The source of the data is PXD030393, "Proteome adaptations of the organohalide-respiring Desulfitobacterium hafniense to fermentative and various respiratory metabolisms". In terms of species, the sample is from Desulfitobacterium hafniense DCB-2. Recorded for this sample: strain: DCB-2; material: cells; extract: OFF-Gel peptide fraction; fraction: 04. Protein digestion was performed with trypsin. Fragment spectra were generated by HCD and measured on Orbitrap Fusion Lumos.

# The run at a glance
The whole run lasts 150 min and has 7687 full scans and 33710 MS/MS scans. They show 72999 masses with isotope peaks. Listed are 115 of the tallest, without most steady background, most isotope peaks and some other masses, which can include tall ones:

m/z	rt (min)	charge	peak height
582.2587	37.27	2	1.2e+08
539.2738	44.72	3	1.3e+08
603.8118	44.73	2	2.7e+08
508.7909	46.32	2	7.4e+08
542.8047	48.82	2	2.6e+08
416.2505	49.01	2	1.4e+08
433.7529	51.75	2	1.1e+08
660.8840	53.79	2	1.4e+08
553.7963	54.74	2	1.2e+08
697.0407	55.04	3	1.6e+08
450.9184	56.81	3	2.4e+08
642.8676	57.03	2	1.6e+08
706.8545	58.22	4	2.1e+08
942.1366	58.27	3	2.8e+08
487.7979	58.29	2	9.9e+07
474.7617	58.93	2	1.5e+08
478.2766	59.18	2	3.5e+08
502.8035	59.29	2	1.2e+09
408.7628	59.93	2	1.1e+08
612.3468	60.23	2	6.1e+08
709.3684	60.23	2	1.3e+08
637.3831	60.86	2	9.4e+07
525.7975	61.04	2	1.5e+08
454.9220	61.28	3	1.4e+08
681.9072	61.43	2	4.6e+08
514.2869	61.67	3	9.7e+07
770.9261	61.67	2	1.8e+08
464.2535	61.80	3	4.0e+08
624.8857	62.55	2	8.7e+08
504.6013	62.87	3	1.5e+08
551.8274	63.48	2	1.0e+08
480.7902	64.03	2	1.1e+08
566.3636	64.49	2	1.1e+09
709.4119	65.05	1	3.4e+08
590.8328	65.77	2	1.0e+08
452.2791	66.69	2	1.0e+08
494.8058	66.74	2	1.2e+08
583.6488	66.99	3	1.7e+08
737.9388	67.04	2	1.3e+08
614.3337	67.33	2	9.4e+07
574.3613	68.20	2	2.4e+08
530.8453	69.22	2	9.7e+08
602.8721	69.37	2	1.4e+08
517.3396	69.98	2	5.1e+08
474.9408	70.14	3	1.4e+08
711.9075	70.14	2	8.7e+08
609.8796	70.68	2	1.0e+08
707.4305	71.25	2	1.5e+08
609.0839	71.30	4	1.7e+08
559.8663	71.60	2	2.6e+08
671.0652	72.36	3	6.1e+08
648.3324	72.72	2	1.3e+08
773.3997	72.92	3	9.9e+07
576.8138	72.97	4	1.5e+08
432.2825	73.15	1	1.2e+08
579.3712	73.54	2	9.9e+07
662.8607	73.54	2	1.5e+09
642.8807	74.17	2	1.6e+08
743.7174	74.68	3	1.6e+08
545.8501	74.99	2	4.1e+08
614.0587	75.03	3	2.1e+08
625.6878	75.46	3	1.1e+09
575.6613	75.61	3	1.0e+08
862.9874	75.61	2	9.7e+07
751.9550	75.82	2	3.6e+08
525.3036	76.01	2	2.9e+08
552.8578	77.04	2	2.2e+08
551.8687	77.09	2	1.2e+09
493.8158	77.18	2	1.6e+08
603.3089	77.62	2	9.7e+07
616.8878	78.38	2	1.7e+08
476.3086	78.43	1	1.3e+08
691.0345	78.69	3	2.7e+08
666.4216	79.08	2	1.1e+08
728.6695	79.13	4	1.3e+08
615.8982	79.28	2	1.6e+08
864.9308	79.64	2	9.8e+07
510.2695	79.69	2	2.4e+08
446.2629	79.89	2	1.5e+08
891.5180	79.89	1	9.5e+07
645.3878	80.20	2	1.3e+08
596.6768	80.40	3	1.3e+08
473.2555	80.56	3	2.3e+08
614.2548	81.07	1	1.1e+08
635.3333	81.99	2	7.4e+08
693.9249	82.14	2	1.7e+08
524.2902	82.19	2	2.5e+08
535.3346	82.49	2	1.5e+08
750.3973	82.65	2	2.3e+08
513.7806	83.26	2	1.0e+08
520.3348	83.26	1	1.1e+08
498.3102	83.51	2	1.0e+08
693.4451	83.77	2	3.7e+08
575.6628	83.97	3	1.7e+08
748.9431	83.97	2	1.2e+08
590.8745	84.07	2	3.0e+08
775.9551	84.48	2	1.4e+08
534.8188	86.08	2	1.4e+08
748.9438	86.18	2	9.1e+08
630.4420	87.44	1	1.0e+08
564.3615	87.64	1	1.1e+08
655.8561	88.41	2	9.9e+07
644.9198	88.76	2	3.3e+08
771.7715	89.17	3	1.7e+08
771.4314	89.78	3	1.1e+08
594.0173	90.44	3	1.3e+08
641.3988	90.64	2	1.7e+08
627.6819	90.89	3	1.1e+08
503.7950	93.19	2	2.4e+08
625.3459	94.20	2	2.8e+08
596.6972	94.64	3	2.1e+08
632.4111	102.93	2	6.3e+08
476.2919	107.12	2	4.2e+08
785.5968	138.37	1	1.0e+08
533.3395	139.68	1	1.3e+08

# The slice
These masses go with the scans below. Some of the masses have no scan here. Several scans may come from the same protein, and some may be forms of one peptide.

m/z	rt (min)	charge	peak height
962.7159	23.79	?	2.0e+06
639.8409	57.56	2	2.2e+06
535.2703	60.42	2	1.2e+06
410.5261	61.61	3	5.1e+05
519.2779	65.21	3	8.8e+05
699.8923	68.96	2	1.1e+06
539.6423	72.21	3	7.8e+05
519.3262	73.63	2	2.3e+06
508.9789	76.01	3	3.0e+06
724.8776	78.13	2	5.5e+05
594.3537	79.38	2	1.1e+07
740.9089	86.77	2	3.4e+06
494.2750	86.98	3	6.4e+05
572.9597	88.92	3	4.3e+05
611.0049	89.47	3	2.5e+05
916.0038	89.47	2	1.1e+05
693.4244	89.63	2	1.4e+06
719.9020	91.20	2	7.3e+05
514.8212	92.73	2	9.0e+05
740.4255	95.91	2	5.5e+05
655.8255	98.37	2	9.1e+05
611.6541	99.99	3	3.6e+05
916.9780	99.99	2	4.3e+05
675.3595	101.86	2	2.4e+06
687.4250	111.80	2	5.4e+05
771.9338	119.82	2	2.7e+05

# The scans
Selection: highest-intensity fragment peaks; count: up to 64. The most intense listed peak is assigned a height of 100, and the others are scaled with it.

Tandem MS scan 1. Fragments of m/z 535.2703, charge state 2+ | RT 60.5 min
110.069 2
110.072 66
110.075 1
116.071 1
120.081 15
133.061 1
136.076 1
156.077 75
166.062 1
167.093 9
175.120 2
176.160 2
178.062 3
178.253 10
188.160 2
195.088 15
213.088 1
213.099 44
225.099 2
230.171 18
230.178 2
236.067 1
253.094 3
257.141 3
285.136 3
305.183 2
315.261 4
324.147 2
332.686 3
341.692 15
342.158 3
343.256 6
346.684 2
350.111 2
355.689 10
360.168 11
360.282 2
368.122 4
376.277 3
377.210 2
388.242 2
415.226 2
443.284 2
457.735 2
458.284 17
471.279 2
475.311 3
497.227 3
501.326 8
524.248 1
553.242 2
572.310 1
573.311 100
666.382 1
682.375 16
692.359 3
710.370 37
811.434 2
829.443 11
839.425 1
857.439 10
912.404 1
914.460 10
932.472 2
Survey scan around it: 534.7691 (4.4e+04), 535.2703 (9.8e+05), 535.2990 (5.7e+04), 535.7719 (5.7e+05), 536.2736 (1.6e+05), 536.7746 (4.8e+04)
Annotated peaks: 156.077: y1 +H, 213.099: y2 +G, 360.168: y3 +F, 497.227: y4 +H, 343.256: b1 +(+229.16)-I, 458.284: b2 +D, 573.311: b3 +D, 710.370: b4 +H, 355.689: b4++, 857.439: b5 +F, 914.460: b6 +G, 457.735: b6++, 195.088: y2-H2O, 342.158: y3-H2O, 692.359: b4-H2O, 346.684: b4-H2O++, 839.425: b5-H2O, 315.261: a1, 682.375: a4, 829.443: a5, 225.099: int DH-CO, 253.094: int DH, 257.141: int HF-CO, 285.136: int HF, 368.122: int DDH, 110.072: immonium H, 120.081: immonium F, 230.171: whole tag
Sequence: (+229.16)-IDDHFGH (prob. 99%)
Protein: Dinitrogenase iron-molybdenum cofactor biosynthesis protein (Dhaf_0222, B8G0M1)

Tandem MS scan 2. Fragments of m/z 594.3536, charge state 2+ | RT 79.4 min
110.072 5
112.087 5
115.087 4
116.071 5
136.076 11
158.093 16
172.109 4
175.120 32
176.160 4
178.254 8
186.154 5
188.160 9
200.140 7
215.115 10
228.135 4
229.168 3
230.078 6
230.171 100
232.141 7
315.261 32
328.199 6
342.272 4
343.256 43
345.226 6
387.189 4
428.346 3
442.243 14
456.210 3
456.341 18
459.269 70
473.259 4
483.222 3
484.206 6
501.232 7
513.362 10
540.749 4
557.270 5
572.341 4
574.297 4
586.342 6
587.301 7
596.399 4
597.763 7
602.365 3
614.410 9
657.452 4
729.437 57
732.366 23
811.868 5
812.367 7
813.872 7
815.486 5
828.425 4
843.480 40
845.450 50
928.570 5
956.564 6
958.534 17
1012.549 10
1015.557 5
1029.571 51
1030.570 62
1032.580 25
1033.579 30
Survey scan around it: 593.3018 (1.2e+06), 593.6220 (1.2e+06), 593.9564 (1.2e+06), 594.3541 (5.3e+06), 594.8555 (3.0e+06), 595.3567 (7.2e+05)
Annotated peaks: 175.120: y1 +R, 232.141: y2 +G, 345.226: y3 +L, 459.269: y4 +N, 574.297: y5 +D, 732.366: y7 +GT, 845.450: y8 +L, 343.256: b1 +(+229.16)-I, 456.341: b2 +L, 513.362: b3 +G, 614.410: b4 +T, 729.437: b5 +D, 843.480: b6 +N, 956.564: b7 +L, 158.093: y1-NH3, 215.115: y2-NH3, 328.199: y3-NH3, 442.243: y4-NH3, 557.270: y5-NH3, 828.425: y8-NH3, 596.399: b4-H2O, 315.261: a1, 428.346: a2, 815.486: a6, 928.570: a7, 200.140: int NL-CO, 228.135: int NL, 230.078: int DN, 387.189: int LGTD, 112.087: immonium R-NH3, 230.171: whole tag
Sequence: (+229.16)-ILGTDNLGR (prob. 95%)
Protein: Binding-protein-dependent transport systems inner membrane component (Dhaf_3019, B8FZY1)

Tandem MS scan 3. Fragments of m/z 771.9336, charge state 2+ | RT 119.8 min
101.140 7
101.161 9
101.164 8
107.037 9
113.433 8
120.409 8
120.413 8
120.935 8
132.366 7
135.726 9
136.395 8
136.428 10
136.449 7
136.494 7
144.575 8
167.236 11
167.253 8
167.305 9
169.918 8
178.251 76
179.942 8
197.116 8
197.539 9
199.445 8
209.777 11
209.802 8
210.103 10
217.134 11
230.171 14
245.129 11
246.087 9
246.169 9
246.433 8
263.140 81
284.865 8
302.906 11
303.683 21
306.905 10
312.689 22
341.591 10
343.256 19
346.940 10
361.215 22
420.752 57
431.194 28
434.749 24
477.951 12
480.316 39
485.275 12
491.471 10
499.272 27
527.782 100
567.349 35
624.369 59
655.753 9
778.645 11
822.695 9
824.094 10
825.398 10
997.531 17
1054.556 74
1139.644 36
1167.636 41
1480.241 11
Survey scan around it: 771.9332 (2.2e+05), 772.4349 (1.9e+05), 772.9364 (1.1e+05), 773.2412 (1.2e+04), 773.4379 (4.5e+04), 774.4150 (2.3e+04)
Annotated peaks: 263.140: y2 +PF, 343.256: b1 +(+229.16)-I, 480.316: b2 +H, 567.349: b3 +S, 624.369: b4 +G, 434.749: b6++ +PF, 997.531: b7 +E, 499.272: b7++, 1054.556: b8 +G, 527.782: b8++, 1167.636: b9 +L, 245.129: y2-H2O, 1139.644: a9, 431.194: int GPFE, 230.171: whole tag
Sequence: (+229.16)-IHSGPFEGLIPF (prob. 99%)
Protein: UvrABC system protein A (uvrA, B8FYX7)

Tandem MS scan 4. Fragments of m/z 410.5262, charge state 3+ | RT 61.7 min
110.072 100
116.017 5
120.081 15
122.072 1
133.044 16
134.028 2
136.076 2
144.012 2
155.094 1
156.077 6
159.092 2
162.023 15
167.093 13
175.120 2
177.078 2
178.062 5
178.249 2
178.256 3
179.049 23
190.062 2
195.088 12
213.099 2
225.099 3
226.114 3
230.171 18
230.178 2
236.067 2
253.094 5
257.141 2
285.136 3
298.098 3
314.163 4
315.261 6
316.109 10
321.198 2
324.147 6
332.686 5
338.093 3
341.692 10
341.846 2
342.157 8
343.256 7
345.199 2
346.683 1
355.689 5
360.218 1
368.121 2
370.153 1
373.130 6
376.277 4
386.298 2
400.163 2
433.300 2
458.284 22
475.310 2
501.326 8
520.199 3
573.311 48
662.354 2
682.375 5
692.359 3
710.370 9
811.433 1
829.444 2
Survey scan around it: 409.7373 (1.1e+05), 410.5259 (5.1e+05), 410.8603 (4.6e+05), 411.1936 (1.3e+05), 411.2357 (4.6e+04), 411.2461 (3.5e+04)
Relative to scan 1, the neutral mass is about 160.03 Da heavier. Recurring here: scan 1's b1, b2, b3, b4 and b4++. Moved by the same mass: scan 1's y1 to 316.109 (y2 here), y2 to 373.130 (y3 here), y3 to 520.199 (y4 here).
Annotated peaks: 179.049: y1 +C(+57.02), 316.109: y2 +H, 373.130: y3 +G, 520.199: y4 +F, 343.256: b1 +(+229.16)-I, 458.284: b2 +D, 573.311: b3 +D, 710.370: b4 +H, 355.689: b4++, 298.098: y2-H2O, 692.359: b4-H2O, 346.683: b4-H2O++, 315.261: a1, 682.375: a4, 167.093: int GH-CO, 195.088: int GH, 225.099: int DH-CO, 253.094: int DH, 257.141: int HF-CO, 285.136: int HF, 342.157: int HFG, 368.121: int DDH, 400.163: int DHF, 110.072: immonium H, 120.081: immonium F, 133.044: immonium C(cam), 230.171: whole tag
Sequence: (+229.16)-IDDHFGHC(+57.02) (prob. 99%)
Protein: Dinitrogenase iron-molybdenum cofactor biosynthesis protein (Dhaf_0222, B8G0M1)

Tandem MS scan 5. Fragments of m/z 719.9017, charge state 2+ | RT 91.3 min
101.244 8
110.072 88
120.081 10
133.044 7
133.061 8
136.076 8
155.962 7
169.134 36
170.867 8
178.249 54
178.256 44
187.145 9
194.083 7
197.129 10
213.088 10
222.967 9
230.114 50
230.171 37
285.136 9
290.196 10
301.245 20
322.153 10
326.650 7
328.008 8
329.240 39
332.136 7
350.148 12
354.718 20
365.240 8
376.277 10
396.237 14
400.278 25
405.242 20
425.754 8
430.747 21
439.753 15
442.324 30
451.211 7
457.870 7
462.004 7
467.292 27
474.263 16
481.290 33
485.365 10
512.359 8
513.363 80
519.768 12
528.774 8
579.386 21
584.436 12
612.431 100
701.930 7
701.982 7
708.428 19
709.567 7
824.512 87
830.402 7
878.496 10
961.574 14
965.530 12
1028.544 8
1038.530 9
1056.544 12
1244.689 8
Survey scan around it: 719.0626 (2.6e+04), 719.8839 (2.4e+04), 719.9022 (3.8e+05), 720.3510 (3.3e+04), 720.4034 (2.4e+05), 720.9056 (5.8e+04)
Annotated peaks: 133.061: y1 +N, 230.114: y2 +P, 329.240: b1 +(+229.16)-V, 400.278: b2 +A, 513.363: b3 +L, 612.431: b4 +V, 824.512: b6 +PD, 961.574: b7 +H, 481.290: b7++, 213.088: y2-NH3, 301.245: a1, 485.365: a3, 584.436: a4, 169.134: int VP-CO, 197.129: int VP, 285.136: int HF, 350.148: int PDH, 110.072: immonium H, 120.081: immonium F, 230.171: whole tag
Sequence: (+229.16)-VALVPDHFTPN (prob. 99%)
Protein: 3-isopropylmalate dehydratase large subunit (leuC, Q24XT4)

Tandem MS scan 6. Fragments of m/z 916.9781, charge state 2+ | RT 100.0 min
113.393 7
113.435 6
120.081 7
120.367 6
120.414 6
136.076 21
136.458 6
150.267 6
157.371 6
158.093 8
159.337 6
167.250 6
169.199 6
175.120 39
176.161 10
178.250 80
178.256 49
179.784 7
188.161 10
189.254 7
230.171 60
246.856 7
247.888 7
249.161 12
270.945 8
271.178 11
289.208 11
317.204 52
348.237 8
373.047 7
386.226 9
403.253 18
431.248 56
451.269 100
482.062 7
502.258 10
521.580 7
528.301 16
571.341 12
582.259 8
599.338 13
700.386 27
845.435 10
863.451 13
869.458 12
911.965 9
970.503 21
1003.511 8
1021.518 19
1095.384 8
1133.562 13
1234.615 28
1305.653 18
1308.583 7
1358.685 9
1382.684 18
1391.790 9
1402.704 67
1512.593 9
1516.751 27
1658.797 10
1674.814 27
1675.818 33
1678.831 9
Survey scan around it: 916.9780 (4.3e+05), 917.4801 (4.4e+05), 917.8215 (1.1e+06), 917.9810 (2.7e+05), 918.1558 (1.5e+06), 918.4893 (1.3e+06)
Annotated peaks: 175.120: y1 +R, 451.269: y3 +YI, 869.458: y7, 970.503: y8 +T, 1133.562: y9 +Y, 1234.615: y10 +T, 1305.653: y11 +A, 1402.704: y12 +P, 1516.751: y13 +N, 317.204: b1 +(+229.16)-S, 431.248: b2 +N, 528.301: b3 +P, 599.338: b4 +A, 700.386: b5 +T, 863.451: b6 +Y, 1021.518: b8 +TG, 1382.684: b11 +VFD, 158.093: y1-NH3, 271.178: y2-NH3, 845.435: b6-H2O, 1003.511: b8-H2O, 289.208: a1, 403.253: a2, 571.341: a4, 120.081: immonium F, 136.076: immonium Y, 230.171: whole tag
Sequence: (+229.16)-SNPATYTGVFDYIR (prob. 99%)
Protein: UvrABC system protein A (uvrA, B8FYX7)

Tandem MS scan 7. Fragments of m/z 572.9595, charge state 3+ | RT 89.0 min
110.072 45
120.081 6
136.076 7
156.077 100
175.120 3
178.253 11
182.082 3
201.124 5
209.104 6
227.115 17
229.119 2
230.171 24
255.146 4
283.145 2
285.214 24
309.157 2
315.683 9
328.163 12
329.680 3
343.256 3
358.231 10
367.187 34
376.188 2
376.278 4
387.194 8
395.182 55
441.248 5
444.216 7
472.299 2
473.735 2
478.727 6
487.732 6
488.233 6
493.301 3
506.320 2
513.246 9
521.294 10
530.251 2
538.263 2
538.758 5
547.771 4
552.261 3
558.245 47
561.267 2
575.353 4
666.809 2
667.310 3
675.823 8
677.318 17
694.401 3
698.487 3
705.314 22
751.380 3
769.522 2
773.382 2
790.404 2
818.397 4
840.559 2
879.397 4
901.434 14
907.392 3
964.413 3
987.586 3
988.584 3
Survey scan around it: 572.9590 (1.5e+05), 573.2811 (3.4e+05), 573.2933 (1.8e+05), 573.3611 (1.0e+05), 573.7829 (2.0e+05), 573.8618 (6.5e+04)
Annotated peaks: 156.077: y1 +H, 255.146: y2 +V, 358.231: b1 +(+229.16)-Q, 521.294: b2 +Y, 329.680: b3++ +H, 773.382: b4 +D, 387.194: b4++, 444.216: b5++ +N, 487.732: b6++ +S, 561.267: b7++ +F, 478.727: b6-H2O++, 552.261: b7-H2O++, 666.809: b9-NH3++, 493.301: a2, 376.188: int FLD, 110.072: immonium H, 120.081: immonium F, 136.076: immonium Y, 230.171: whole tag, 488.233: b6++ M+1, 667.310: b9-NH3++ M+1
Sequence: (+229.16)-QYHDNSFLDLVH (prob. 99%)
Protein: Transcriptional repressor, CopY family (Dhaf_2877, B8FXI1)

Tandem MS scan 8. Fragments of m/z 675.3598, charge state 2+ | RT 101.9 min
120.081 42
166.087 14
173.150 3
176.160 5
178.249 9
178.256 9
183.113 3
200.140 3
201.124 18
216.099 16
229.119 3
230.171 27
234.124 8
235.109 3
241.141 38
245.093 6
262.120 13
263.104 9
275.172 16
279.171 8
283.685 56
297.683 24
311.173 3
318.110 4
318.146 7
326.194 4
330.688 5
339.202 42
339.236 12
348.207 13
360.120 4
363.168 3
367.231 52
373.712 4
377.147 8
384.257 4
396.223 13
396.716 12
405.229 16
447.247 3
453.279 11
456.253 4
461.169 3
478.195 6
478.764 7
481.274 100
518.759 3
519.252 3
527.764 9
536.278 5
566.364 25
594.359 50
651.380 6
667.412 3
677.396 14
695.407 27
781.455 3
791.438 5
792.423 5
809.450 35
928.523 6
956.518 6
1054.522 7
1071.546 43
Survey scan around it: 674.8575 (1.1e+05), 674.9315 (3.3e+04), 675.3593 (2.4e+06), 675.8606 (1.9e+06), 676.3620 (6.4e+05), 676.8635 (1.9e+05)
Annotated peaks: 166.087: y1 +F, 279.171: y2 +L, 367.231: b1 +(+229.16)-H, 481.274: b2 +N, 594.359: b3 +I, 695.407: b4 +T, 348.207: b4++, 809.450: b5 +N, 405.229: b5++, 956.518: b6 +F, 478.764: b6++, 1071.546: b7 +D, 536.278: b7++, 677.396: b4-H2O, 339.202: b4-H2O++, 791.438: b5-H2O, 792.423: b5-NH3, 396.223: b5-H2O++, 396.716: b5-NH3++, 1054.522: b7-NH3, 527.764: b7-NH3++, 339.236: a1, 453.279: a2, 566.364: a3, 667.412: a4, 781.455: a5, 928.523: a6, 201.124: int DL-CO, 216.099: int TN, 229.119: int DL, 234.124: int NF-CO, 235.109: int FD-CO, 262.120: int NF, 263.104: int FD, 363.168: int TNF, 377.147: int NFD, 478.195: int TNFD, 120.081: immonium F, 230.171: whole tag
Sequence: (+229.16)-HNITNFDLF (prob. 99%)
Protein: ATPase (Dhaf_4874, B8G0D2)

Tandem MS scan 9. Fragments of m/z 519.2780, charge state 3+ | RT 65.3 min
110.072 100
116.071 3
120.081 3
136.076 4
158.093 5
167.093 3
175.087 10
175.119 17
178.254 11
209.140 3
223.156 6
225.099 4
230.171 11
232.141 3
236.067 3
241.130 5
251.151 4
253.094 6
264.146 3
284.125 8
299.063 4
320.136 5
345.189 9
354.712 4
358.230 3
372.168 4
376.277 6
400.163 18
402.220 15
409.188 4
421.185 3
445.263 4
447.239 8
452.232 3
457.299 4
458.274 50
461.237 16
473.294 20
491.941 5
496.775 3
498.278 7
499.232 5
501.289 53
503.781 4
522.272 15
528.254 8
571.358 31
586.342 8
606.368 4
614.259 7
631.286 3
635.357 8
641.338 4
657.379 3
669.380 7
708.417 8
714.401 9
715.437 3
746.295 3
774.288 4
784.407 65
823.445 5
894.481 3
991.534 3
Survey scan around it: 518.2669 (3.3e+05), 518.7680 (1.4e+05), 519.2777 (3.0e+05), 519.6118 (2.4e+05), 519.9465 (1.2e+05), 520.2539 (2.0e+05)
Annotated peaks: 175.119: y1 +R, 409.188: y3 +SM(+15.99), 522.272: y4 +I, 635.357: y5 +I, 402.220: b2 +(+229.16)-N(+0.98)G, 501.289: b3 +V, 669.380: b5 +PA, 784.407: b6 +D, 461.237: b7++ +H, 158.093: y1-NH3, 345.189: y3-CH4SO, 458.274: y4-CH4SO, 571.358: y5-CH4SO, 708.417: y6-CH4SO, 823.445: y7-CH4SO, 894.481: y8-CH4SO, 991.534: y9-CH4SO, 452.232: b7-H2O++, 473.294: a3, 223.156: int HI-CO, 225.099: int DH-CO, 251.151: int HI, 253.094: int DH, 284.125: int PAD, 421.185: int PADH, 110.072: immonium H, 230.171: whole tag
Sequence: (+229.16)-N(+0.98)GVPADHIISM(+15.99)R (prob. 95%)
Protein: ATPase (Dhaf_4874, B8G0D2)

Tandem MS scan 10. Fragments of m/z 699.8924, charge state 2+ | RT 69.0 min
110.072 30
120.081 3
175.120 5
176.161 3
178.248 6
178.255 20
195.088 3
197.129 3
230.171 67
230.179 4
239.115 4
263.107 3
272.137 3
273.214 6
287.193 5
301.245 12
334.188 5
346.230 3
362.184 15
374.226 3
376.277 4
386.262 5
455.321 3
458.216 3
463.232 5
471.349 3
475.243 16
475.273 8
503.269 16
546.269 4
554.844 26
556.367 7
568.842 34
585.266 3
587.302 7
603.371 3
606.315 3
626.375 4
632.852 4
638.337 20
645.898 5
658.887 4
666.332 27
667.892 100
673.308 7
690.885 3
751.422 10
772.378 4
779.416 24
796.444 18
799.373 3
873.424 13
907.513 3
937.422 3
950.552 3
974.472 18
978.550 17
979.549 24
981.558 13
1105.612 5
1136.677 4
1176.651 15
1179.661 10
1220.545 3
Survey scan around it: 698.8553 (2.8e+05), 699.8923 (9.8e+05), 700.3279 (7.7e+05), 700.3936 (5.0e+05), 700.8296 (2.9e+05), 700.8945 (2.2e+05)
Annotated peaks: 263.107: y2 +P(+15.99)M, 287.193: b1 +(+229.16)-G, 374.226: b2 +S, 503.269: b3 +E, 666.332: b4 +Y, 779.416: b5 +L, 1136.677: b6 +K(+229.16), 568.842: b6++, 346.230: a2, 475.273: a3, 638.337: a4, 751.422: a5, 690.885: p-H2O++, 230.171: whole tag
Sequence: (+229.16)-GSEYLK(+229.16)P(+15.99)M (prob. 60%); alternatively (+229.16)-GSEYLK(+229.16)PM(+15.99) (prob. 35%)
Too few site-determining ions to place the modification firmly.
Protein: Binding-protein-dependent transport systems inner membrane component (Dhaf_3019, B8FZY1)

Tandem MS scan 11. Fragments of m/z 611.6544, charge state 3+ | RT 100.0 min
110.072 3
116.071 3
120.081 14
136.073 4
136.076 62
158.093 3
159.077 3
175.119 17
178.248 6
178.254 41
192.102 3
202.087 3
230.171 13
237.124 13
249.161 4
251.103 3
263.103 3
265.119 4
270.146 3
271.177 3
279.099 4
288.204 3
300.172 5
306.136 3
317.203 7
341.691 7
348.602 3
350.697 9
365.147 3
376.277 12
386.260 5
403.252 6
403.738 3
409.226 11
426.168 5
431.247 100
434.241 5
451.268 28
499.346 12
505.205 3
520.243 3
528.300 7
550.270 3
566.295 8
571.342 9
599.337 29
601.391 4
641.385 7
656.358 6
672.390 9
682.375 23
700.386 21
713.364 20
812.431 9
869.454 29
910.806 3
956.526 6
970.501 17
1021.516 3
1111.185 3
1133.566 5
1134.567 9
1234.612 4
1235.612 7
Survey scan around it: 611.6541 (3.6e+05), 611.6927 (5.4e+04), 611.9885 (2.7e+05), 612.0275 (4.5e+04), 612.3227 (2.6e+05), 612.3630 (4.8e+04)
The same neutral mass as scan 6, at another charge and at about the same time. Recurring here: that scan's b5, b8, y1, y3, y7, y8, y9 and y10.
Annotated peaks: 175.119: y1 +R, 288.204: y2 +I, 451.268: y3 +Y, 566.295: y4 +D, 713.364: y5 +F, 812.431: y6 +V, 869.454: y7 +G, 970.501: y8 +T, 1133.566: y9 +Y, 1234.612: y10 +T, 317.203: b1 +(+229.16)-S, 431.247: b2 +N, 528.300: b3 +P, 599.337: b4 +A, 700.386: b5 +T, 1021.516: b8 +YTG, 158.093: y1-NH3, 271.177: y2-NH3, 434.241: y3-NH3, 682.375: b5-H2O, 403.252: a2, 571.342: a4, 672.390: a5, 159.077: int TG, 237.124: int TY-CO, 251.103: int DY-CO, 263.103: int FD, 265.119: int TY, 270.146: int PAT, 279.099: int DY, 426.168: int FDY, 120.081: immonium F, 136.076: immonium Y, 230.171: whole tag
Sequence: (+229.16)-SNPATYTGVFDYIR (prob. 99%)
Protein: UvrABC system protein A (uvrA, B8FYX7)

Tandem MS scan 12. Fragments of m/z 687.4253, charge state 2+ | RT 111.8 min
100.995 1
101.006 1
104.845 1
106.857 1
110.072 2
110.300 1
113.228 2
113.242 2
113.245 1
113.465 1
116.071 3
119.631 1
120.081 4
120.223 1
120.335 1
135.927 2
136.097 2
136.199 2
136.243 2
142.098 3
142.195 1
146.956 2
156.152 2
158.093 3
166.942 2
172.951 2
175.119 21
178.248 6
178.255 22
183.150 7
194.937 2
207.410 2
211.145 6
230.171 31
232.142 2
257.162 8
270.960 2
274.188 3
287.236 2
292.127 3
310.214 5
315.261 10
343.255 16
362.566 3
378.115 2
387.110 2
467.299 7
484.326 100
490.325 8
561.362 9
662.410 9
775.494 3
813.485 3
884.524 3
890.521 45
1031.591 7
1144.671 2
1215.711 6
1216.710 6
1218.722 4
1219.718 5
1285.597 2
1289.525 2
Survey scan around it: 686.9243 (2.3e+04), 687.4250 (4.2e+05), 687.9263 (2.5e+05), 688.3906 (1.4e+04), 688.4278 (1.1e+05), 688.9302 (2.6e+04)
Annotated peaks: 175.119: y1 +R, 274.188: y2 +V, 484.326: y4 +PI, 813.485: y7 +TLD, 884.524: y8 +A, 1031.591: y9 +F, 343.255: b1 +(+229.16)-L, 490.325: b2 +F, 561.362: b3 +A, 662.410: b4 +T, 775.494: b5 +L, 890.521: b6 +D, 158.093: y1-NH3, 257.162: y2-NH3, 467.299: y4-NH3, 315.261: a1, 183.150: int PI-CO, 211.145: int PI, 310.214: int PIV, 120.081: immonium F, 230.171: whole tag
Sequence: (+229.16)-LFATLDPIVR (prob. 99%)
Protein: GTPase HflX (hflX, B8FWD8)

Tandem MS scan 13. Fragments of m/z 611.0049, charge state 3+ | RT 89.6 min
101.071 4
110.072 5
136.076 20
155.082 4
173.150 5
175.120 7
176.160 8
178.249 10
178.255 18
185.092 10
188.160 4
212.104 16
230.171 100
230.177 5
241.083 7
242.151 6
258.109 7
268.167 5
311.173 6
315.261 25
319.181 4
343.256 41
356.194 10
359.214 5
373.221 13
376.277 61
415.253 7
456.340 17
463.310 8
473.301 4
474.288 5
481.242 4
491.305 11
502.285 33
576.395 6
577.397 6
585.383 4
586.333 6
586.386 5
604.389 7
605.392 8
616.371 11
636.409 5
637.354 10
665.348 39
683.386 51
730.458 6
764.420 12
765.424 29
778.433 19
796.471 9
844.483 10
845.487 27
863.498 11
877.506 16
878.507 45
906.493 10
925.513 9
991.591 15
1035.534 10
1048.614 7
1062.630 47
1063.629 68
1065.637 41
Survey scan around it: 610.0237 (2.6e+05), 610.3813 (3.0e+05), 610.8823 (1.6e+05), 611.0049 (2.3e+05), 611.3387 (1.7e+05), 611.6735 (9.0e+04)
Annotated peaks: 175.120: y1 +R, 373.221: y3 +PT, 586.333: y5 +NV, 683.386: y6 +P, 796.471: y7 +L, 925.513: y8 +E, 415.253: b2 +(+229.16)-AN, 502.285: b3 +S, 665.348: b4 +Y, 778.433: b5 +L, 906.493: b6 +Q, 1035.534: b7 +E, 356.194: y3-NH3, 474.288: a3, 637.354: a4, 311.173: int PNV, 101.071: immonium Q, 136.076: immonium Y, 230.171: whole tag
Sequence: (+229.16)-ANSYLQELPNVPTR (prob. 99%)
Protein: Polyprenyl synthetase (Dhaf_3361, B8G2M9)

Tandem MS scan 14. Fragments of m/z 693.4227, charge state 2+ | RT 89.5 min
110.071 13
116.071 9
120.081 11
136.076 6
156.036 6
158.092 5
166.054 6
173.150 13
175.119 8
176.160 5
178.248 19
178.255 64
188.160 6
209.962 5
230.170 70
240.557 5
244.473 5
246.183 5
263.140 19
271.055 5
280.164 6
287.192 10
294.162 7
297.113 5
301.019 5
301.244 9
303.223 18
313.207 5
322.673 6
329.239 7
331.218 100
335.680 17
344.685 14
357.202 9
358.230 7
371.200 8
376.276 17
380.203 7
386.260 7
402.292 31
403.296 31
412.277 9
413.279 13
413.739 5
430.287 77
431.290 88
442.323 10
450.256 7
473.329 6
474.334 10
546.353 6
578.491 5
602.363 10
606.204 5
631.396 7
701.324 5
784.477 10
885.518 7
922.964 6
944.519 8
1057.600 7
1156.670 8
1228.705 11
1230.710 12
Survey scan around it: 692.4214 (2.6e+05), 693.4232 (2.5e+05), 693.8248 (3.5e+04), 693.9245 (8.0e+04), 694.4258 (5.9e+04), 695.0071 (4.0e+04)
Annotated peaks: 175.119: y1 +R, 602.363: y5, 944.519: y8 +IND, 1057.600: y9 +L, 329.239: b1 +(+229.16)-V, 442.323: b2 +L, 784.477: b5 +IND, 885.518: b6 +T, 158.092: y1-NH3, 301.244: a1, 230.170: whole tag
Sequence: (+229.16)-VLINDTVLNR (prob. 70%)
Protein: ABC transporter, CydDC cysteine exporter (CydDC-E) family, permease/ATP-binding protein CydD (Dhaf_1312, B8G250), if the peptide is right

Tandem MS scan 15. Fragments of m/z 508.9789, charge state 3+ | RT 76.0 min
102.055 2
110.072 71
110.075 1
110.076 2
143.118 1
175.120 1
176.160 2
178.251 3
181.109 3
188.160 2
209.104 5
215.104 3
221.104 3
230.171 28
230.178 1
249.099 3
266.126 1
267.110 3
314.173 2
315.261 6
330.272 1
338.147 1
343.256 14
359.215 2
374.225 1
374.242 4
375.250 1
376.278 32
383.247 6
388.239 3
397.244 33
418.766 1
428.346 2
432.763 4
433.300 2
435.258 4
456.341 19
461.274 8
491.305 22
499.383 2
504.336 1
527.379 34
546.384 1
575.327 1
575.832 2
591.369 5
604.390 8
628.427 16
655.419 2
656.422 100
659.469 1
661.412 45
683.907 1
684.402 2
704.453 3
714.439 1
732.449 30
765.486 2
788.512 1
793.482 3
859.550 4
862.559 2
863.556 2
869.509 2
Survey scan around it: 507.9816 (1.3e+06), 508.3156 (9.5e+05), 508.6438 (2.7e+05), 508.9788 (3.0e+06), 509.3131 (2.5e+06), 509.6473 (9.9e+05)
Annotated peaks: 376.278: y1 +K(+229.16), 491.305: y2 +D, 604.390: y3 +L, 661.412: y4 +G, 732.449: y5 +A, 869.509: y6 +H, 435.258: y6++, 343.256: b1 +(+229.16)-I, 456.341: b2 +L, 527.379: b3 +A, 656.422: b4 +E, 793.482: b5 +H, 397.244: b5++, 432.763: b6++ +A, 461.274: b7++ +G, 575.327: b9++ +LD, 714.439: y5-H2O, 388.239: b5-H2O++, 315.261: a1, 428.346: a2, 499.383: a3, 628.427: a4, 765.486: a5, 181.109: int HA-CO, 209.104: int HA, 249.099: int EH-H2O, 266.126: int HAG, 267.110: int EH, 314.173: int LAE, 338.147: int AEH, 102.055: immonium E, 110.072: immonium H, 230.171: whole tag, 575.832: b9++ M+1
Sequence: (+229.16)-ILAEHAGLDK(+229.16) (prob. 99%)
Protein: 3-isopropylmalate dehydratase large subunit (leuC, Q24XT4)

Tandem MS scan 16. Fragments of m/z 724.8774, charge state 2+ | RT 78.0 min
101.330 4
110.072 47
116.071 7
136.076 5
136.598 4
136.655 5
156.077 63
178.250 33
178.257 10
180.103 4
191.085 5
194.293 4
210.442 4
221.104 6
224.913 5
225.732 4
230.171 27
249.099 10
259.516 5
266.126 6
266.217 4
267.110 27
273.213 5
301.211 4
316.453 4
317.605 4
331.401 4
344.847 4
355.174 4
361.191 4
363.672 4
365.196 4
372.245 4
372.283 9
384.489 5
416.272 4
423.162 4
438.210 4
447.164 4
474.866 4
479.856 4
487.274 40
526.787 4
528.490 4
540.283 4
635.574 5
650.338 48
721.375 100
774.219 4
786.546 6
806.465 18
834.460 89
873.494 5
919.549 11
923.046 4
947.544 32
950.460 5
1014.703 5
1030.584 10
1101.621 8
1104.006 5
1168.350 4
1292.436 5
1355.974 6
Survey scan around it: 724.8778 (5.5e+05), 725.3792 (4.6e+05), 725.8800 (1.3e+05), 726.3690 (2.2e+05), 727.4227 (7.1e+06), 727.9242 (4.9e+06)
Annotated peaks: 156.077: y1 +H, 355.174: y3 +AQ, 301.211: b1 +(+229.16)-A, 372.245: b2 +A, 487.274: b3 +D, 650.338: b4 +Y, 721.375: b5 +A, 834.460: b6 +L, 947.544: b7 +I, 266.126: y2-H2O, 267.110: y2-NH3, 438.210: y4-CH4SO, 1030.584: b8-CH4SO, 1101.621: b9-CH4SO, 273.213: a1, 806.465: a6, 919.549: a7, 110.072: immonium H, 136.076: immonium Y, 230.171: whole tag
Sequence: (+229.16)-AADYALIM(+15.99)AQH (prob. 99%)
Protein: UspA domain protein (Dhaf_4616, B8FXL6)

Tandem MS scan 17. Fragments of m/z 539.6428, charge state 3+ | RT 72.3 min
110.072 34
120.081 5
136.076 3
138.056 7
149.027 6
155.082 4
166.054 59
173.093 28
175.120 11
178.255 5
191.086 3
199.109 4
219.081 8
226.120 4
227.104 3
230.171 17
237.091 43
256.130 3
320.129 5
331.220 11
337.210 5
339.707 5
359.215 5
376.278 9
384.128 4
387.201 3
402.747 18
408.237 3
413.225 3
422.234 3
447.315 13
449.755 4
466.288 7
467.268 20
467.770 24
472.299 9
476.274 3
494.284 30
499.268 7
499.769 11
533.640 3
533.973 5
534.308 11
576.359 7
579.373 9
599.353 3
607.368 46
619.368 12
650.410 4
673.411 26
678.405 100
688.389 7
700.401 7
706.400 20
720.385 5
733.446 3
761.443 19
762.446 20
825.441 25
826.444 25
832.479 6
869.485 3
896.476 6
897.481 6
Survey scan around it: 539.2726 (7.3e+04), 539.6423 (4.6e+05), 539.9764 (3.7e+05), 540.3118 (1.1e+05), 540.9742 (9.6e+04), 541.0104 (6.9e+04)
Annotated peaks: 376.278: y1 +K(+229.16), 447.315: y2 +A, 576.359: y3 +E, 673.411: y4 +P, 337.210: y4++, 359.215: b1 +(+229.16)-E, 472.299: b2 +L, 619.368: b3 +F, 706.400: b4 +S, 422.234: b5++ +H, 688.389: b4-H2O, 413.225: b5-H2O++, 331.220: a1, 678.405: a4, 533.640: p-H2O+++, 110.072: immonium H, 120.081: immonium F, 230.171: whole tag, 533.973: p-H2O+++ M+1
Sequence: (+229.16)-ELFSHTPEAK(+229.16) (prob. 99%)
Protein: UvrABC system protein A (uvrA, B8FYX7)

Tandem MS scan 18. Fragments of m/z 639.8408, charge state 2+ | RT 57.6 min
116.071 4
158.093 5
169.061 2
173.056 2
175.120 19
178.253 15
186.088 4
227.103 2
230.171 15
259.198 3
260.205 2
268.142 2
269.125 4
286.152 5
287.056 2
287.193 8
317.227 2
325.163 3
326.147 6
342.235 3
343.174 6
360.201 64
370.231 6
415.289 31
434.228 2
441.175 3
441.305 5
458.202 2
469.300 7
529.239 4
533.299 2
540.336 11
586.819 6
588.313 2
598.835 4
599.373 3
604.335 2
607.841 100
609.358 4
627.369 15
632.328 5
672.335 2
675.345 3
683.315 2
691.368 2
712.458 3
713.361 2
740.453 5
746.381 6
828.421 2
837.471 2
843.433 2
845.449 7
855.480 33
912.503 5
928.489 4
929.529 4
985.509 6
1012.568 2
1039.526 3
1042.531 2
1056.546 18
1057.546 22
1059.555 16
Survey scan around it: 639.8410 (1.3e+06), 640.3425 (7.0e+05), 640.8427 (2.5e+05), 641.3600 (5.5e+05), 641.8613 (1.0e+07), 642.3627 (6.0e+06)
Annotated peaks: 175.120: y1 +R, 360.201: y3 +GQ, 588.313: y5 +LD, 675.345: y6 +S, 746.381: y7 +A, 845.449: y8 +V, 287.193: b1 +(+229.16)-G, 434.228: b2 +M(+15.99), 533.299: b3 +V, 604.335: b4 +A, 691.368: b5 +S, 158.093: y1-NH3, 286.152: y2-NH3, 343.174: y3-NH3, 458.202: y4-NH3, 828.421: y8-NH3, 928.489: y9-CH4SO, 370.231: b2-CH4SO, 469.300: b3-CH4SO, 540.336: b4-CH4SO, 627.369: b5-CH4SO, 740.453: b6-CH4SO, 855.480: b7-CH4SO, 912.503: b8-CH4SO, 259.198: a1, 607.841: p-CH4SO++, 230.171: whole tag
Sequence: (+229.16)-GM(+15.99)VASLDGQR (prob. 99%)
Protein: Porphobilinogen deaminase (hemC, B8G2M2)

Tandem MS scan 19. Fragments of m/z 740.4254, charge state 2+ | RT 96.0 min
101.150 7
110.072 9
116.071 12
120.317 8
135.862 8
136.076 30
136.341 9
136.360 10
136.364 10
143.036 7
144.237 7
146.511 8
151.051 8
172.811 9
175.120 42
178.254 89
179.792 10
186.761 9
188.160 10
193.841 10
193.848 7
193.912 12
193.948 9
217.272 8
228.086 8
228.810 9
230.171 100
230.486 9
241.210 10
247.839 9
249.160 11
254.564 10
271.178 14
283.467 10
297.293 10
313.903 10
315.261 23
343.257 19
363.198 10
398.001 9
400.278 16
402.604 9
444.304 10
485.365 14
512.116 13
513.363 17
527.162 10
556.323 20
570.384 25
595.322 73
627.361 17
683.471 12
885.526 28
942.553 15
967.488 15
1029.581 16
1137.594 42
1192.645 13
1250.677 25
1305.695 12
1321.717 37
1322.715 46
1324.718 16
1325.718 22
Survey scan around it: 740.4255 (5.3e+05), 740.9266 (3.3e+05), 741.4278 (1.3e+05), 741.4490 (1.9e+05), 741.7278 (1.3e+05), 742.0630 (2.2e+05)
Annotated peaks: 175.120: y1 +R, 595.322: y5, 967.488: y9, 1137.594: y11 +GL, 343.257: b1 +(+229.16)-I, 400.278: b2 +G, 513.363: b3 +L, 570.384: b4 +G, 683.471: b5 +L, 885.526: b7 +SD, 942.553: b8 +G, 1029.581: b9 +S, 1192.645: b10 +Y, 271.178: y2-NH3, 315.261: a1, 485.365: a3, 136.076: immonium Y, 230.171: whole tag
Sequence: (+229.16)-IGLGLSDGSYLR (prob. 99%)
Protein: Sulfatase (Dhaf_3211, B8G1H8)

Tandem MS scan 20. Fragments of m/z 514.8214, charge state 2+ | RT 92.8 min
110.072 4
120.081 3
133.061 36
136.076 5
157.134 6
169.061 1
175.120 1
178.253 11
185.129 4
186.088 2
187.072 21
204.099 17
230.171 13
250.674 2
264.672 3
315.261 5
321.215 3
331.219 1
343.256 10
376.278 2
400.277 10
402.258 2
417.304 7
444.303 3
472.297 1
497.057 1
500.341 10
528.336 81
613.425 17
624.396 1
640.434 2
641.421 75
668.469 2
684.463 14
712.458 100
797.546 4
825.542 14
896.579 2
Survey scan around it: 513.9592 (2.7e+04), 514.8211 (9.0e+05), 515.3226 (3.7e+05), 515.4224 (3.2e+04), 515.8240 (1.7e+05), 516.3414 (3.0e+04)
Annotated peaks: 133.061: y1 +N, 204.099: y2 +A, 528.336: b3 +(+229.16)-ANI, 641.421: b4 +I, 712.458: b5 +A, 825.542: b6 +I, 896.579: b7 +A, 186.088: y2-H2O, 187.072: y2-NH3, 624.396: b4-NH3, 500.341: a3, 613.425: a4, 684.463: a5, 797.546: a6, 157.134: int IA-CO, 185.129: int IA, 230.171: whole tag
Sequence: (+229.16)-ANIIAIAN (prob. 99%)
Protein: Sporulation initiation inhibitor protein Soj (Dhaf_4954, B8G0L0)

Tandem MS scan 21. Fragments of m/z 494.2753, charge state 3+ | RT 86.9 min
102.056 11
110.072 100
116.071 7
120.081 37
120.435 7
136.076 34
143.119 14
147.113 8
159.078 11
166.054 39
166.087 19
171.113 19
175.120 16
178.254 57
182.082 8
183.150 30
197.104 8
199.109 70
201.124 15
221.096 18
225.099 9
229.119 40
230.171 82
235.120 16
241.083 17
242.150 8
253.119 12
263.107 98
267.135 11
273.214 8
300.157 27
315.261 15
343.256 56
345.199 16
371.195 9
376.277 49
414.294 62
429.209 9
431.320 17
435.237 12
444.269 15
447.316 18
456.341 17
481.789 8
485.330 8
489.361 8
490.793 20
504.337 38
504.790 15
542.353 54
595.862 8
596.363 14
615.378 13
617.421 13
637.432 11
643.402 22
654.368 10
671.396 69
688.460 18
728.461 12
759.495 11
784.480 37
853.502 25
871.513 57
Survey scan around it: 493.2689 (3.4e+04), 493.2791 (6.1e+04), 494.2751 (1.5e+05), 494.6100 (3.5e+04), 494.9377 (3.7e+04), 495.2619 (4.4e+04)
Annotated peaks: 166.054: y1 +M(+15.99), 263.107: y2 +P, 343.256: b1 +(+229.16)-L, 414.294: b2 +A, 542.353: b3 +Q, 671.396: b4 +E, 784.480: b5 +L, 871.513: b6 +S, 504.790: b7++ +H, 199.109: y2-CH4SO, 654.368: b4-NH3, 853.502: b6-H2O, 315.261: a1, 643.402: a4, 371.195: int QEL, 435.237: int LSHP, 102.056: immonium E, 110.072: immonium H, 230.171: whole tag
Sequence: (+229.16)-LAQELSHPIPM(+15.99) (prob. 99%)
Protein: GTPase HflX (hflX, B8FWD8)

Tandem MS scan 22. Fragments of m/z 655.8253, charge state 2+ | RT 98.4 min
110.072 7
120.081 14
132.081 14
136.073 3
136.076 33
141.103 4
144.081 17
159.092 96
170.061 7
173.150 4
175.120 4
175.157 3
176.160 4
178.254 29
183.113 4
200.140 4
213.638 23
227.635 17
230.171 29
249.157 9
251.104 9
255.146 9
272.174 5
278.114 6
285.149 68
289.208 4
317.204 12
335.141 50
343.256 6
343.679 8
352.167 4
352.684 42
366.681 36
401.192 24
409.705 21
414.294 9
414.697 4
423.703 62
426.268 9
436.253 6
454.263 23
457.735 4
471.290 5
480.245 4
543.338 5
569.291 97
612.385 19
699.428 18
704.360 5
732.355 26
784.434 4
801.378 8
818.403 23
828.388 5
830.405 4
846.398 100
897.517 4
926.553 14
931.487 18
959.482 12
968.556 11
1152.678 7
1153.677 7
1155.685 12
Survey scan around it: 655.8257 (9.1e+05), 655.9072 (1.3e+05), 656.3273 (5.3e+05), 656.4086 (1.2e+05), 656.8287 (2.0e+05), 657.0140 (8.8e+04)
Annotated peaks: 352.167: y2 +WF, 317.204: b1 +(+229.16)-S, 454.263: b2 +H, 569.291: b3 +D, 732.355: b4 +Y, 366.681: b4++, 846.398: b5 +N, 423.703: b5++, 959.482: b6 +I, 480.245: b6++, 436.253: b2-H2O, 828.388: b5-H2O, 414.697: b5-H2O++, 289.208: a1, 426.268: a2, 704.360: a4, 818.403: a5, 931.487: a6, 278.114: int YN, 110.072: immonium H, 120.081: immonium F, 136.076: immonium Y, 159.092: immonium W, 230.171: whole tag
Sequence: (+229.16)-SHDYNIWF (prob. 98%)
Protein: siroheme decarboxylase (Dhaf_3349, B8G2L7)

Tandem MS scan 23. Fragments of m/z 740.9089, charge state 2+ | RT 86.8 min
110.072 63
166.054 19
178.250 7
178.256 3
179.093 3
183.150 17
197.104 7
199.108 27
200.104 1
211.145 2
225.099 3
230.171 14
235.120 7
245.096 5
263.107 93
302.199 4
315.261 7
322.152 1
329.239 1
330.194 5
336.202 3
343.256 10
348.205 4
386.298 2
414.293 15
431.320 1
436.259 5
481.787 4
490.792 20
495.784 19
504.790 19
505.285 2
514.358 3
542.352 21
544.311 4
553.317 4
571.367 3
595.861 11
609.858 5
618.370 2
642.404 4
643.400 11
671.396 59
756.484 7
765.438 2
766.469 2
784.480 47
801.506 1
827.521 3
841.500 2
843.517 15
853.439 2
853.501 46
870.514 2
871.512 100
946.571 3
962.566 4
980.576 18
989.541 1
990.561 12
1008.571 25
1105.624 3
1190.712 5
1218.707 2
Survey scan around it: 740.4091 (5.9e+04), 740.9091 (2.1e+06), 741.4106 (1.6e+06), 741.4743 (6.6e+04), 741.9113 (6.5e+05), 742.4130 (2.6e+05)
The same neutral mass as scan 21, at another charge and at about the same time. Recurring here: scan 21's b2, b3, b4, b5, b6, b7++, y1 and y2.
Annotated peaks: 166.054: y1 +M(+15.99), 263.107: y2 +P, 343.256: b1 +(+229.16)-L, 414.293: b2 +A, 542.352: b3 +Q, 671.396: b4 +E, 784.480: b5 +L, 871.512: b6 +S, 1008.571: b7 +H, 504.790: b7++, 1105.624: b8 +P, 553.317: b8++, 1218.707: b9 +I, 609.858: b9++, 199.108: y2-CH4SO, 245.096: y2-H2O, 766.469: b5-H2O, 853.501: b6-H2O, 990.561: b7-H2O, 495.784: b7-H2O++, 544.311: b8-H2O++, 315.261: a1, 386.298: a2, 514.358: a3, 643.400: a4, 756.484: a5, 843.517: a6, 980.576: a7, 1190.712: a9, 183.150: int PI-CO, 197.104: int SH-CO, 200.104: int AQ, 211.145: int PI, 225.099: int SH, 235.120: int HP, 322.152: int SHP, 348.205: int HPI, 110.072: immonium H, 230.171: whole tag
Sequence: (+229.16)-LAQELSHPIPM(+15.99) (prob. 65%); alternatively (+229.16)-LAQELSHPIP(+15.99)M (prob. 35%)
Too few site-determining ions to place the modification firmly.
Protein: GTPase HflX (hflX, B8FWD8)

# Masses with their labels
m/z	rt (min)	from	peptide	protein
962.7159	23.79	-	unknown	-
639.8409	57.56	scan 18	(+229.16)-GM(+15.99)VASLDGQR	hemC
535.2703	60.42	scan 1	(+229.16)-IDDHFGH	Dinitrogenase iron-molybdenum cofactor biosynthesis protein (B8G0M1)
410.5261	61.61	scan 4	(+229.16)-IDDHFGHC(+57.02)	Dinitrogenase iron-molybdenum cofactor biosynthesis protein (B8G0M1)
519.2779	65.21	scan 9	(+229.16)-N(+0.98)GVPADHIISM(+15.99)R	ATPase (B8G0D2)
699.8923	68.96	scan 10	(+229.16)-GSEYLK(+229.16)P(+15.99)M (site uncertain)	Binding-protein-dependent transport systems inner membrane component (B8FZY1)
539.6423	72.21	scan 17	(+229.16)-ELFSHTPEAK(+229.16)	uvrA
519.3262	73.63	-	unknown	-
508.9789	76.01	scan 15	(+229.16)-ILAEHAGLDK(+229.16)	leuC
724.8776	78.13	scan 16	(+229.16)-AADYALIM(+15.99)AQH	UspA domain protein (B8FXL6)
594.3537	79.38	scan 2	(+229.16)-ILGTDNLGR	Binding-protein-dependent transport systems inner membrane component (B8FZY1)
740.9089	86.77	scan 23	(+229.16)-LAQELSHPIPM(+15.99) (site uncertain)	hflX
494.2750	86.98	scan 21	(+229.16)-LAQELSHPIPM(+15.99)	hflX
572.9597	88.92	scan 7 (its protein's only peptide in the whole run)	(+229.16)-QYHDNSFLDLVH	Transcriptional repressor, CopY family (B8FXI1) (rests on one peptide)
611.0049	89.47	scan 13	(+229.16)-ANSYLQELPNVPTR	Polyprenyl synthetase (B8G2M9)
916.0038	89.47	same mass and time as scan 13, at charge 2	(+229.16)-ANSYLQELPNVPTR	Polyprenyl synthetase (B8G2M9)
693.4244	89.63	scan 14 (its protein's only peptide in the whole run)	(+229.16)-VLINDTVLNR (uncertain)	ABC transporter, CydDC cysteine exporter (CydDC-E) family, permease/ATP-binding protein CydD (B8G250), if the peptide is right (rests on one peptide)
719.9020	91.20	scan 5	(+229.16)-VALVPDHFTPN	leuC
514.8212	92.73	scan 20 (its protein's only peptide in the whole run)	(+229.16)-ANIIAIAN	Sporulation initiation inhibitor protein Soj (B8G0L0) (rests on one peptide)
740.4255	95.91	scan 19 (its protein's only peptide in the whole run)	(+229.16)-IGLGLSDGSYLR	Sulfatase (B8G1H8) (rests on one peptide)
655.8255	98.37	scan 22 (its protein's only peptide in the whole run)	(+229.16)-SHDYNIWF	siroheme decarboxylase (B8G2L7) (rests on one peptide)
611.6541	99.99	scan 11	(+229.16)-SNPATYTGVFDYIR	uvrA
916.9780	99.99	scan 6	(+229.16)-SNPATYTGVFDYIR	uvrA
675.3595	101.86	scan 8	(+229.16)-HNITNFDLF	ATPase (B8G0D2)
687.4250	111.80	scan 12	(+229.16)-LFATLDPIVR	hflX
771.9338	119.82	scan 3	(+229.16)-IHSGPFEGLIPF	uvrA

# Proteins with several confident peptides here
- Scans 1 and 4: 2 peptides of Dinitrogenase iron-molybdenum cofactor biosynthesis protein (Dhaf_0222, B8G0M1). These scans cover residues 12-19 of its 120 residues.
- Scans 2 and 10: 2 peptides of Binding-protein-dependent transport systems inner membrane component (Dhaf_3019, B8FZY1). These scans cover residues 81-88 and 108-116 of its 347 residues.
- Scans 3, 6, 11 and 17: 3 peptides of UvrABC system protein A (uvrA, B8FYX7). These scans cover residues 369-380 and 698-721 of its 940 residues.
- Scans 5 and 15: 2 peptides of 3-isopropylmalate dehydratase large subunit (leuC, Q24XT4). These scans cover residues 9-18 and 60-70 of its 421 residues.
- Scans 8 and 9: 2 peptides of ATPase (Dhaf_4874, B8G0D2). These scans cover residues 45-56 and 205-213 of its 399 residues.
- Scans 12, 21 and 23: 2 peptides of GTPase HflX (hflX, B8FWD8). These scans cover residues 398-407 and 501-511 of its 530 residues.